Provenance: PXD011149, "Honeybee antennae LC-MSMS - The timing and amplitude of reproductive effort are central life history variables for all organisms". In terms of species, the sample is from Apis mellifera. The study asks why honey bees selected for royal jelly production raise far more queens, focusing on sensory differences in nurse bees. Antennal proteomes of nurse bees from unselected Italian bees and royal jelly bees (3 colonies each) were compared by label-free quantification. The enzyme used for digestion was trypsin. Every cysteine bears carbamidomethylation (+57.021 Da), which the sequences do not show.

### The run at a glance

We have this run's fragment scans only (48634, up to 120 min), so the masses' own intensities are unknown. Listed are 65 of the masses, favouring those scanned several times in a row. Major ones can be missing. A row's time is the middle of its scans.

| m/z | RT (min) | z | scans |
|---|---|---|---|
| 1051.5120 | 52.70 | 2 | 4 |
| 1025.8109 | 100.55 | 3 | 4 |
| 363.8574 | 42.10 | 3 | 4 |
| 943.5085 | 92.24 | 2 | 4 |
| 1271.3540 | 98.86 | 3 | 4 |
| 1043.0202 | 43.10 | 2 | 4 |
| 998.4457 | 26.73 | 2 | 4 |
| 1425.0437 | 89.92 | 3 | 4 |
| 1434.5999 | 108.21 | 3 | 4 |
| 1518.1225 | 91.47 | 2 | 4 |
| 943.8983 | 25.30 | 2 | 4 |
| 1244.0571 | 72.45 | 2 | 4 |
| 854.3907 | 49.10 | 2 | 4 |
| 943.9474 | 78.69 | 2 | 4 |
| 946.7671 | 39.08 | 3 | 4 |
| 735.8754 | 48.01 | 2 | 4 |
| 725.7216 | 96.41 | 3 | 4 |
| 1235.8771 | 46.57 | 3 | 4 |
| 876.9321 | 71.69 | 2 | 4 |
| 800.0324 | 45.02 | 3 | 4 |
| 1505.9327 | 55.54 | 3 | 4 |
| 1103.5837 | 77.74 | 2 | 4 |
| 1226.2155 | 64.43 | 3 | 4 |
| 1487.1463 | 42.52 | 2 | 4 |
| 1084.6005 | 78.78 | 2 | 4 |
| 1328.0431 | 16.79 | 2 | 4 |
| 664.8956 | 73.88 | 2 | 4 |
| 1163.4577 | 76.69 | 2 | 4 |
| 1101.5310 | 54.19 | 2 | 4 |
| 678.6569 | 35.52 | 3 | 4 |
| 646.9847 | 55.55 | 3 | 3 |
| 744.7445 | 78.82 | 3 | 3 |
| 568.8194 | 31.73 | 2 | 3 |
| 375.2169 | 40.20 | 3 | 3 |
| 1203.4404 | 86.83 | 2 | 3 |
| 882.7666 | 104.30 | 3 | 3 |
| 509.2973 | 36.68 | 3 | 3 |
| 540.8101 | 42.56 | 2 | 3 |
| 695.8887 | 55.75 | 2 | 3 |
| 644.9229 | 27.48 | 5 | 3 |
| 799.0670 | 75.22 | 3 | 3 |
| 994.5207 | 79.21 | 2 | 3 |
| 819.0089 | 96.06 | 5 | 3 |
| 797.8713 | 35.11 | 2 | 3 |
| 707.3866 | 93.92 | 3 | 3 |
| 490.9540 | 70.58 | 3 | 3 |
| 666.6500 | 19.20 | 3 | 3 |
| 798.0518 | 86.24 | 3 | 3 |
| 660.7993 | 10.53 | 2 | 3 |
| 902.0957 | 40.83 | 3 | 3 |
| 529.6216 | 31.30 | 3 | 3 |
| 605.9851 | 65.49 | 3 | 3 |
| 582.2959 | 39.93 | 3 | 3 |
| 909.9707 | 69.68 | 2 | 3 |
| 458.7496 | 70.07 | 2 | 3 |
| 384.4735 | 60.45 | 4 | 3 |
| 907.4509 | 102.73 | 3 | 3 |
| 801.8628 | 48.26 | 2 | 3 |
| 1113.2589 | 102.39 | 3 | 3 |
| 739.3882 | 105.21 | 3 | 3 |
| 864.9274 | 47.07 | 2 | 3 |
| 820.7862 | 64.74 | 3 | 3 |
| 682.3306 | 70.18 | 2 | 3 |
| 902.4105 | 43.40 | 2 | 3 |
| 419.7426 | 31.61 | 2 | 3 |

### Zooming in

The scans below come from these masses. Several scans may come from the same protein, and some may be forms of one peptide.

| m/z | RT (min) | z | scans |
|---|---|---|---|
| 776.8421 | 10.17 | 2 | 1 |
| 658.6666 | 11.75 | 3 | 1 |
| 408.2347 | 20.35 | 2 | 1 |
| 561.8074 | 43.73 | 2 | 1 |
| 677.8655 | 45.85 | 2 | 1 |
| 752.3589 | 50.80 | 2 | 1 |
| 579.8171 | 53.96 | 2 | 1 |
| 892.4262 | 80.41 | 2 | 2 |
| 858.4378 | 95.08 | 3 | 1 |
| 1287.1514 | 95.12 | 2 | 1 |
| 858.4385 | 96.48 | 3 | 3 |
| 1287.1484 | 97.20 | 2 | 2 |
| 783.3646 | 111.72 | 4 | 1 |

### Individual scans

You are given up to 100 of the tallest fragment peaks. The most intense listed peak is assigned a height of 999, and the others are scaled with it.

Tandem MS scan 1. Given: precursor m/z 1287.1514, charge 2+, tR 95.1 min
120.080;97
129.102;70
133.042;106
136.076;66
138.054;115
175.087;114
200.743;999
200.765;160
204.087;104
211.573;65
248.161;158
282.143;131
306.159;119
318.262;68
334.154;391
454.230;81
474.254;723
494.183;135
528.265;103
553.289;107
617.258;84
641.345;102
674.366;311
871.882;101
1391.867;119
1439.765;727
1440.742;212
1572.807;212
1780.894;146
Identified fragments:
ion	m/z
y2 +TK	248.161
y4 +PE	474.254
y6 +SL	674.366
y13	1439.765
b2 +FW	334.154
b3 +C	494.183
y1-H2O	129.102
a2	306.159
internal-ELPN	454.230
internal-PTTVE	528.265
internal-PTTVEL	641.345
imm(F)	120.080
imm(C(cam))	133.042
Likeliest peptide: FWCPTTVELPNEIVNVSLPETK - 90%
Source protein: Trans-1,2-dihydrobenzene-1,2-diol dehydrogenase (LOC412231, A0A7M7R7J4)

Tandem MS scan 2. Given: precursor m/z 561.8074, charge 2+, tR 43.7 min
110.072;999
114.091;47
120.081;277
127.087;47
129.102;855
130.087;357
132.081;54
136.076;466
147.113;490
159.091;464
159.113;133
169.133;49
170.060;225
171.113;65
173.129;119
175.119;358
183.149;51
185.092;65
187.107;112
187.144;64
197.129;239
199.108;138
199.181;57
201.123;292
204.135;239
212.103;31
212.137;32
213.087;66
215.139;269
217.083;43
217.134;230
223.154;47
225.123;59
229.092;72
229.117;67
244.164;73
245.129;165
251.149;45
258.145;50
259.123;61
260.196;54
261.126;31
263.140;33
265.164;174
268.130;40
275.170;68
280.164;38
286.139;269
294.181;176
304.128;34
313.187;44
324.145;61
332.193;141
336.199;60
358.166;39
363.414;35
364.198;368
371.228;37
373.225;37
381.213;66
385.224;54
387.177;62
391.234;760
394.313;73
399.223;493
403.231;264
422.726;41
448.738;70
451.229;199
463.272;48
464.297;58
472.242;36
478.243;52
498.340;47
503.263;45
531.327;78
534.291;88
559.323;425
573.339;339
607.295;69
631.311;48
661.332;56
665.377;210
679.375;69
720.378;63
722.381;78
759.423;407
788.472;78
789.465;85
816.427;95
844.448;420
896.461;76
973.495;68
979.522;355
Identified fragments:
ion	m/z
y1 +K	147.113
y2 +G	204.135
y3 +A	275.170
y4 +G	332.193
y5 +A	403.231
y7 +GI	573.339
y8 +W	759.423
y9 +H	896.461
y9++	448.738
b3 +[Acetyl]-AIH	364.198
b5 +WG	607.295
b6 +I	720.378
y1-H2O	129.102
y1-NH3	130.087
y2-NH3	187.107
y3-NH3	258.145
b9-H2O++	451.229
a3	336.199
internal-IAGA	313.187
imm(H)	110.072
imm(W)	159.091
Likeliest peptide: [Acetyl]-AIHWGIAGAGK - 99%
Source protein: Trans-1,2-dihydrobenzene-1,2-diol dehydrogenase (LOC412231, A0A7M7R7J4)

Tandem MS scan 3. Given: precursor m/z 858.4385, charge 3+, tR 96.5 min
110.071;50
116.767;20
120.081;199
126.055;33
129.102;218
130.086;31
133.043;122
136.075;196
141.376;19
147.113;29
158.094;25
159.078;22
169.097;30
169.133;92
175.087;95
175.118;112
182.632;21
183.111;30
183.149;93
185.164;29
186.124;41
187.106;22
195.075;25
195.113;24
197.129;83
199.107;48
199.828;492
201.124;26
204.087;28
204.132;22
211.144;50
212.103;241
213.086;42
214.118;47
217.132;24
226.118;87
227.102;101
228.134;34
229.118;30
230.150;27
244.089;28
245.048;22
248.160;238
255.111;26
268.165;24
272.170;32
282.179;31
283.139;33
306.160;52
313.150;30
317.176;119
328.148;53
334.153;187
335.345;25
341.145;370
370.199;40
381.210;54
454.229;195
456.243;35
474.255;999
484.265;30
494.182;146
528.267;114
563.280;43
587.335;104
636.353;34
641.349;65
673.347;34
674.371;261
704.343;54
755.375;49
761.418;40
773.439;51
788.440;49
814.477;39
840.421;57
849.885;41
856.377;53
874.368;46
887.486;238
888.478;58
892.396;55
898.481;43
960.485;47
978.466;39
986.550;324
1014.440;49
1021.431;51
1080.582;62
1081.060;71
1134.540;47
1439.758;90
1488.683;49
The same neutral mass as scan 1, in a different charge state. Recurring here: that scan's b2, b3, y2, y4, y6 and y13.
Identified fragments:
ion	m/z
y1 +K	147.113
y2 +T	248.160
y4 +PE	474.255
y5 +L	587.335
y6 +S	674.371
y7 +V	773.439
y8 +N	887.486
y9 +V	986.550
y13	1439.758
b2 +FW	334.153
b3 +C	494.182
b7	892.396
b8 +E	1021.431
b9 +L	1134.540
y1-H2O	129.102
y1-NH3	130.086
y2-H2O	230.150
y4-H2O	456.243
y4-NH3++	229.118
a2	306.160
internal-PET	328.148
internal-PNE	341.145
internal-ELPN	454.229
internal-PTTVE	528.267
internal-PTTVEL	641.349
imm(F)	120.081
imm(C(cam))	133.043
Likeliest peptide: FWCPTTVELPNEIVNVSLPETK - 99%
Source protein: Trans-1,2-dihydrobenzene-1,2-diol dehydrogenase (LOC412231, A0A7M7R7J4)

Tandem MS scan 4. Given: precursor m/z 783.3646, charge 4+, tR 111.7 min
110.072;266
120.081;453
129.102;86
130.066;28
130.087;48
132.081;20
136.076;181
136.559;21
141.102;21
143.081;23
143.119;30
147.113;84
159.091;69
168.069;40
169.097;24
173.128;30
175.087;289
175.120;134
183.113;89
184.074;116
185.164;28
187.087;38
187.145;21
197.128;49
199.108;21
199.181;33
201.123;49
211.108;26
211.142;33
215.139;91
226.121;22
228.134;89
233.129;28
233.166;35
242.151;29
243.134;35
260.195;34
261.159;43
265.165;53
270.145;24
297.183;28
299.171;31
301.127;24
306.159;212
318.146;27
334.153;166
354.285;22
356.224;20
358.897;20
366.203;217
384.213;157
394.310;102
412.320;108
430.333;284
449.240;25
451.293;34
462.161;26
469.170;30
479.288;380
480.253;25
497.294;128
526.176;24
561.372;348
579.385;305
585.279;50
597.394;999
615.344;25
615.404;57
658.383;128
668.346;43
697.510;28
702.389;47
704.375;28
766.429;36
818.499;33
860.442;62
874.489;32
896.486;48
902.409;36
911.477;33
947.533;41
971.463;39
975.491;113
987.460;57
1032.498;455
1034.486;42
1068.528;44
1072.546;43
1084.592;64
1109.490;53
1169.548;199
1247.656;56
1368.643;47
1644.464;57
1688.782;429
Identified fragments:
ion	m/z
y1 +R	175.120
y5	658.383
y7 +SD	860.442
y9 +GD	1032.498
y10 +H	1169.548
y10++	585.279
y15	1688.782
y16++ +D	902.409
y18++ +GI	987.460
b2 +FW	334.153
a2	306.159
internal-SDEH	469.170
imm(H)	110.072
imm(F)	120.081
imm(Y)	136.076
imm(W)	159.091
Likeliest peptide: FWEIISDEHGIDPTGTYHGDSDLQLER - 90%
Source protein: Tubulin beta chain (408782, A0A7M7TEW6)

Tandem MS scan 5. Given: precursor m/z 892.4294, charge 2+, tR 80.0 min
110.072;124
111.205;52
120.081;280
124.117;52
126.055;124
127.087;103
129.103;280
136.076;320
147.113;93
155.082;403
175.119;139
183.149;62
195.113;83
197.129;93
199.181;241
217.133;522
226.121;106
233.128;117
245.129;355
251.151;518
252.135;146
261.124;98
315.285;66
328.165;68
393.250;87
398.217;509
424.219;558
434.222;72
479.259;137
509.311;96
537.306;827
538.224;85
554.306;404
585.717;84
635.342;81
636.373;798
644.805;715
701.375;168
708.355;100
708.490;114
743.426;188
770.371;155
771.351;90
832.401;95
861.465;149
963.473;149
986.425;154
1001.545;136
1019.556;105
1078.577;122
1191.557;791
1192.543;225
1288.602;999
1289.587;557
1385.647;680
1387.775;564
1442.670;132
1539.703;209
Identified fragments: -
Likeliest peptide: unknown
A peptide near this m/z would explain some peaks: IHFPLVTYAPVISAEK (2+), giving y1 147.113, b2 251.151, b3 398.217, y4 434.222, y7 743.426, y10 1078.577, y13 1387.775

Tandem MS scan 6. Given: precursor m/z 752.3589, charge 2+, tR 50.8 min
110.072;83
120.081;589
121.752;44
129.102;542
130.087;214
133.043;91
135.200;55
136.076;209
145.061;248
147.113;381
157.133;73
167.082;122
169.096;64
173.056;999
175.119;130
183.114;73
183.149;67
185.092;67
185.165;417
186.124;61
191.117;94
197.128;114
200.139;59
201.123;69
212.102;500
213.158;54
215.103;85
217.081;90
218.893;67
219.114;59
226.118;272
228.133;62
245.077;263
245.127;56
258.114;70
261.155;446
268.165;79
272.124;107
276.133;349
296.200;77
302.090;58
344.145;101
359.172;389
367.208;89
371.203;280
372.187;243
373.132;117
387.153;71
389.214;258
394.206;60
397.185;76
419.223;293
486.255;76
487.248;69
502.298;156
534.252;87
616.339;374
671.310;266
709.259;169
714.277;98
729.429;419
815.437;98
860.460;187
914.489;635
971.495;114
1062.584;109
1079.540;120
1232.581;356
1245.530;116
Identified fragments:
ion	m/z
y1 +K	147.113
y2 +N	261.155
y3 +Q	389.214
y4 +I	502.298
y5 +N	616.339
y6 +L	729.429
y7 +M	860.460
y10 +DEQ	1232.581
b1 +[Carbamyl]-E	173.056
b2 +V	272.124
b3 +D	387.153
y1-H2O	129.102
y1-NH3	130.087
y3-H2O	371.203
y3-NH3	372.187
y8-NH3	971.495
y8-NH3++	486.255
a1	145.061
internal-VDE	344.145
internal-MLN	359.172
internal-DEQ	373.132
Likeliest peptide: [Carbamyl]-EVDEQMLNIQNK - 90%
Source protein: Tubulin beta chain (408782, A0A7M7TEW6)

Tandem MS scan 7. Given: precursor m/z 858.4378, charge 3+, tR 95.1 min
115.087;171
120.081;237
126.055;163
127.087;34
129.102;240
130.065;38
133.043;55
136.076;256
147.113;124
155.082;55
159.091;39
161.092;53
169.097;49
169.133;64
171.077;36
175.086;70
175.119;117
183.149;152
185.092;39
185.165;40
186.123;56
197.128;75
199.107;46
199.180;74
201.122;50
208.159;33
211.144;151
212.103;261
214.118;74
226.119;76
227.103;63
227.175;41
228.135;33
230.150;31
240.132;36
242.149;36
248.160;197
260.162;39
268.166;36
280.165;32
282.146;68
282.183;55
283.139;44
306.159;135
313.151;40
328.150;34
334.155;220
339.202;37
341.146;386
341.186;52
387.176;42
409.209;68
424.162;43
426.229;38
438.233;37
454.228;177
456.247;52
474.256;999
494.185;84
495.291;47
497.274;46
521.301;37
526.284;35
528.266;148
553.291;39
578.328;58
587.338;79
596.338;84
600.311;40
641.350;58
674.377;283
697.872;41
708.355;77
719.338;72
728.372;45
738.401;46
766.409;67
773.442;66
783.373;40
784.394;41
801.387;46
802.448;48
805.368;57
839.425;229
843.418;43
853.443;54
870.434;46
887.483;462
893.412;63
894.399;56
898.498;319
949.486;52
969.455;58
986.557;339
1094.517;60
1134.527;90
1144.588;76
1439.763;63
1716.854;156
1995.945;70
Same precursor as scan 3. Shared peaks include that scan's y2, y4, y5, y6, y7, y8, y9 and y13.
Identified fragments:
ion	m/z
y1 +K	147.113
y2 +T	248.160
y4 +PE	474.256
y5 +L	587.338
y6 +S	674.377
y7 +V	773.442
y8 +N	887.483
y9 +V	986.557
y13	1439.763
b2 +FW	334.155
b3 +C	494.185
b9	1134.527
y1-H2O	129.102
y2-H2O	230.150
y4-H2O	456.247
a2	306.159
internal-PET	328.150
internal-PNE	341.146
internal-ELPN	454.228
internal-PTTVE	528.266
internal-PTTVEL	641.350
imm(F)	120.081
imm(C(cam))	133.043
imm(W)	159.091
Likeliest peptide: FWCPTTVELPNEIVNVSLPETK - 99%
Source protein: Trans-1,2-dihydrobenzene-1,2-diol dehydrogenase (LOC412231, A0A7M7R7J4)

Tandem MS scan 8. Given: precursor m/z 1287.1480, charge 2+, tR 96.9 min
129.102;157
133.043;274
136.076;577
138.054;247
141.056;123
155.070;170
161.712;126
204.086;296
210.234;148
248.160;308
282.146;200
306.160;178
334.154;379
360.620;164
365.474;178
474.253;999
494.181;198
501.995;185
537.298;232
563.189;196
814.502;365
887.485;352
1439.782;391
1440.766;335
The same precursor as scan 1, but 2 min later. Recurring here: scan 1's b2, b3, y2, y4 and y13.
Identified fragments:
ion	m/z
y2 +TK	248.160
y4 +PE	474.253
y8	887.485
y13	1439.782
b2 +FW	334.154
b3 +C	494.181
y1-H2O	129.102
a2	306.160
imm(C(cam))	133.043
Likeliest peptide: FWCPTTVELPNEIVNVSLPETK - 90%
Source protein: Trans-1,2-dihydrobenzene-1,2-diol dehydrogenase (LOC412231, A0A7M7R7J4)

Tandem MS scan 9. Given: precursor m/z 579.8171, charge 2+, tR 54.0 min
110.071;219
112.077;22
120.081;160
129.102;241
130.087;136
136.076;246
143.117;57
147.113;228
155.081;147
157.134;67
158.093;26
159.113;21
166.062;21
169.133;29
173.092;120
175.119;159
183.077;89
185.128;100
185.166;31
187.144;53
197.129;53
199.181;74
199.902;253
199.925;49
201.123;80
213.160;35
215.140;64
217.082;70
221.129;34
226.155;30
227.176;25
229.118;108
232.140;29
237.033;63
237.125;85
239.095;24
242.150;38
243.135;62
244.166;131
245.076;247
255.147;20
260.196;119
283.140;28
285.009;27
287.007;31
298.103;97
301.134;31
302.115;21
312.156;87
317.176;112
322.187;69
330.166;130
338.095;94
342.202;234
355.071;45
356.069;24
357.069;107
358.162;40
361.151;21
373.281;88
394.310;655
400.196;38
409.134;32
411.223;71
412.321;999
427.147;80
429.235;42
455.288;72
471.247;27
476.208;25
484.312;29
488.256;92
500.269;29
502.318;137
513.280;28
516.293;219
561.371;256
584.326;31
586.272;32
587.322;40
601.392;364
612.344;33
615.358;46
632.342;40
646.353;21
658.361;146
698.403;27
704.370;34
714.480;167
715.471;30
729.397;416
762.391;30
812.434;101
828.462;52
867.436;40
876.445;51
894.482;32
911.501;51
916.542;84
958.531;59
Identified fragments:
ion	m/z
y1 +K	147.113
y2 +I	260.196
y3 +L	373.281
y4 +E	502.318
y5 +V	601.392
y6 +I	714.480
y8 +DE	958.531
y1-H2O	129.102
y1-NH3	130.087
y4-H2O	484.312
b2-H2O	183.077
b3-H2O	298.103
b4-H2O	427.147
a2	173.092
Likeliest peptide: EADEIVELIK - 99%
Source protein: Uncharacterized protein LOC409956 (LOC409956, A0A7M7GKH6)

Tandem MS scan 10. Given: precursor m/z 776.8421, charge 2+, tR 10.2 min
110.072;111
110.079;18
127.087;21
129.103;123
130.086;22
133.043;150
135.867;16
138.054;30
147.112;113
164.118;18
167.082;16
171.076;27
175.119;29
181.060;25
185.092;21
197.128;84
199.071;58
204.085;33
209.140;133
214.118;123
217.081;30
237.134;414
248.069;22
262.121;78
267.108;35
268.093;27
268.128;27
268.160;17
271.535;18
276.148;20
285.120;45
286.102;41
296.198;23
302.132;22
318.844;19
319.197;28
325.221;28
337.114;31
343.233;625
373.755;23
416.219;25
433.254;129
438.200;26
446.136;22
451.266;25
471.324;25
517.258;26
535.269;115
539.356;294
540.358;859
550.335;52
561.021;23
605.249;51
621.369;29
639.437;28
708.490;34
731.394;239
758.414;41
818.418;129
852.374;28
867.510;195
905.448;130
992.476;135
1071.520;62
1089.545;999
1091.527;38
Identified fragments:
ion	m/z
y1 +K	147.112
y3 +TA	319.197
y5 +SE	535.269
y7 +PV	731.394
y8 +S	818.418
y9 +S	905.448
y10 +S	992.476
y11 +P	1089.545
b2 +ES	217.081
y1-H2O	129.103
y1-NH3	130.086
y5-H2O	517.258
y11-H2O	1071.520
b2-H2O	199.071
b3-H2O	286.102
b4-H2O	446.136
internal-ETA	302.132
imm(C(cam))	133.043
Likeliest peptide: ESSCPSSSPVSETAK - 99%
Source protein: Uncharacterized protein LOC552101 isoform X1 (LOC552101, A0A7M7IEF4)

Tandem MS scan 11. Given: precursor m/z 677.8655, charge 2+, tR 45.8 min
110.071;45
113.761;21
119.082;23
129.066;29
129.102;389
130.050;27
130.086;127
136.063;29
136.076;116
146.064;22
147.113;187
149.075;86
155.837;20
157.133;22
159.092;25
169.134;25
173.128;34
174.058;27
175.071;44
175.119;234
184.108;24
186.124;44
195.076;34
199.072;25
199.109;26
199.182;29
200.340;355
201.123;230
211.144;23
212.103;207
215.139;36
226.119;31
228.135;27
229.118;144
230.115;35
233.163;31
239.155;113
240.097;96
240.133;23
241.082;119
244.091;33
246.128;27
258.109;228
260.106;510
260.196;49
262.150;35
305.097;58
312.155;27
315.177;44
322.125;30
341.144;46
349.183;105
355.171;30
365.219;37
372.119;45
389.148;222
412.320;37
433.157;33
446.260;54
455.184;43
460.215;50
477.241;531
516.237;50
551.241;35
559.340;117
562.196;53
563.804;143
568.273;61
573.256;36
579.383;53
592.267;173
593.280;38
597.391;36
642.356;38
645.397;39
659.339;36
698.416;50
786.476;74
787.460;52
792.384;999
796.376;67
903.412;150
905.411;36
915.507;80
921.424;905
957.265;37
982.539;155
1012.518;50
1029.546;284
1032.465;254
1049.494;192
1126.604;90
Identified fragments:
ion	m/z
y1 +K	147.113
y2 +I	260.196
y4 +DA	446.260
y5 +I	559.340
y7 +NL	786.476
y8 +E	915.507
y9 +N	1029.546
y10 +P	1126.604
y10++	563.804
b2 +VE	229.118
b7	796.376
y1-H2O	129.102
y1-NH3	130.086
y9-NH3	1012.518
b5-H2O	551.241
a2	201.123
Likeliest peptide: VEPNENLIDAIK - 99%
Source protein: 8-oxo-dGDP phosphatase NUDT18 (LOC413933, A0A7M7R9Y9)

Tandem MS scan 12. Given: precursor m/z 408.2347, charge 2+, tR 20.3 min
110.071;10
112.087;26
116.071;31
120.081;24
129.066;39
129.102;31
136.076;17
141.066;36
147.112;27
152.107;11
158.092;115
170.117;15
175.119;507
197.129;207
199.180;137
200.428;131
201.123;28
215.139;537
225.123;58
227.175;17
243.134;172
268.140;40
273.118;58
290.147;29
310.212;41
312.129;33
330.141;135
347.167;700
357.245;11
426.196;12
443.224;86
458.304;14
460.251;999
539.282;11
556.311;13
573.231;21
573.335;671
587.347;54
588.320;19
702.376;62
Identified fragments: -
Likeliest peptide: no confident match

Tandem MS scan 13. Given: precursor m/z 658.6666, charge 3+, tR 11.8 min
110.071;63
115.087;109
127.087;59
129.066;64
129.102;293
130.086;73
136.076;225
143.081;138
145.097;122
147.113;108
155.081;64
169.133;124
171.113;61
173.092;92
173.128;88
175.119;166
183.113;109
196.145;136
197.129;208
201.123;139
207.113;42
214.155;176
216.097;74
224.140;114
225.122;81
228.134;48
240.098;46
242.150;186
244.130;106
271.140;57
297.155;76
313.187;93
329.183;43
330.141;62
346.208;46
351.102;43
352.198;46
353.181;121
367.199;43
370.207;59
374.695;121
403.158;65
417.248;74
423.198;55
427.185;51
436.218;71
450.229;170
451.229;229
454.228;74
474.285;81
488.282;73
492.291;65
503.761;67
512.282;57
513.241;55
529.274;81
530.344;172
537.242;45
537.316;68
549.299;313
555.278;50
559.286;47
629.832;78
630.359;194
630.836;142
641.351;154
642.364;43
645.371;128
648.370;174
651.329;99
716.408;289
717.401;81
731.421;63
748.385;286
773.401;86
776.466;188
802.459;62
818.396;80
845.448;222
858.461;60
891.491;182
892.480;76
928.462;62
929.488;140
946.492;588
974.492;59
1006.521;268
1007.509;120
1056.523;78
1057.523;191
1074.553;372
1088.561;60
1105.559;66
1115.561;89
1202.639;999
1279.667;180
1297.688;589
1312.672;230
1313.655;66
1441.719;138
Identified fragments:
ion	m/z
y1 +R	175.119
y4 +TSS	450.229
y5 +V	549.299
y6 +V	648.370
y7 +K	776.466
y8 +D	891.491
y9 +N[Deamidated]	1006.521
y9++	503.761
y11 +PV	1202.639
y14++ +SQQ	773.401
b2 +AA	143.081
b3 +T	244.130
y6-H2O	630.359
y10-NH3	1088.561
y12-H2O	1312.672
y12-NH3	1313.655
y13-NH3	1441.719
b4-H2O	297.155
a2	115.087
internal-NSQ	330.141
internal-PVN[Deamidated]D	427.185
internal-PVN[Deamidated]DK	555.278
Likeliest peptide: AATANSQQPVN[Deamidated]DKVVTSSR - 98%
Source protein: Uncharacterized protein LOC409956 (LOC409956, A0A7M7GKH6)

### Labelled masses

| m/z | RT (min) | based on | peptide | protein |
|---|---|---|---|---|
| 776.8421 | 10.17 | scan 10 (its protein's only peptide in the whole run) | ESSCPSSSPVSETAK | Uncharacterized protein LOC552101 isoform X1 (A0A7M7IEF4) (rests on one peptide) |
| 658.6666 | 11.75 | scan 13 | AATANSQQPVN[Deamidated]DKVVTSSR | Uncharacterized protein LOC409956 (A0A7M7GKH6) |
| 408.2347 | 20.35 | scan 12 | no label | - |
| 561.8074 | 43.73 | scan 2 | [Acetyl]-AIHWGIAGAGK | Trans-1,2-dihydrobenzene-1,2-diol dehydrogenase (A0A7M7R7J4) |
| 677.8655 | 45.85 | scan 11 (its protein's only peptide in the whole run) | VEPNENLIDAIK | 8-oxo-dGDP phosphatase NUDT18 (A0A7M7R9Y9) (rests on one peptide) |
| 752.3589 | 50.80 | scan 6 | [Carbamyl]-EVDEQMLNIQNK | Tubulin beta chain (A0A7M7TEW6) |
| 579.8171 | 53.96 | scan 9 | EADEIVELIK | Uncharacterized protein LOC409956 (A0A7M7GKH6) |
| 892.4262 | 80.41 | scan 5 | no label | - |
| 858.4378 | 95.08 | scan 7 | FWCPTTVELPNEIVNVSLPETK | Trans-1,2-dihydrobenzene-1,2-diol dehydrogenase (A0A7M7R7J4) |
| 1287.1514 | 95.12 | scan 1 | FWCPTTVELPNEIVNVSLPETK | Trans-1,2-dihydrobenzene-1,2-diol dehydrogenase (A0A7M7R7J4) |
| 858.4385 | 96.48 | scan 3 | FWCPTTVELPNEIVNVSLPETK | Trans-1,2-dihydrobenzene-1,2-diol dehydrogenase (A0A7M7R7J4) |
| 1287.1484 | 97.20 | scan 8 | FWCPTTVELPNEIVNVSLPETK | Trans-1,2-dihydrobenzene-1,2-diol dehydrogenase (A0A7M7R7J4) |
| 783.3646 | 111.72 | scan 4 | FWEIISDEHGIDPTGTYHGDSDLQLER | Tubulin beta chain (A0A7M7TEW6) |

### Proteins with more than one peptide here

- Scans 1, 2, 3, 7 and 8: 2 peptides of Trans-1,2-dihydrobenzene-1,2-diol dehydrogenase (LOC412231, A0A7M7R7J4). These scans cover residues 2-12 and 252-273 of its 331 residues.
- Scans 4 and 6: 2 peptides of Tubulin beta chain (408782, A0A7M7TEW6). These scans cover residues 20-46 and 325-336 of its 447 residues.
- Scans 9 and 13: 2 peptides of Uncharacterized protein LOC409956 (LOC409956, A0A7M7GKH6). These scans cover residues 273-282 and 352-370 of its 407 residues.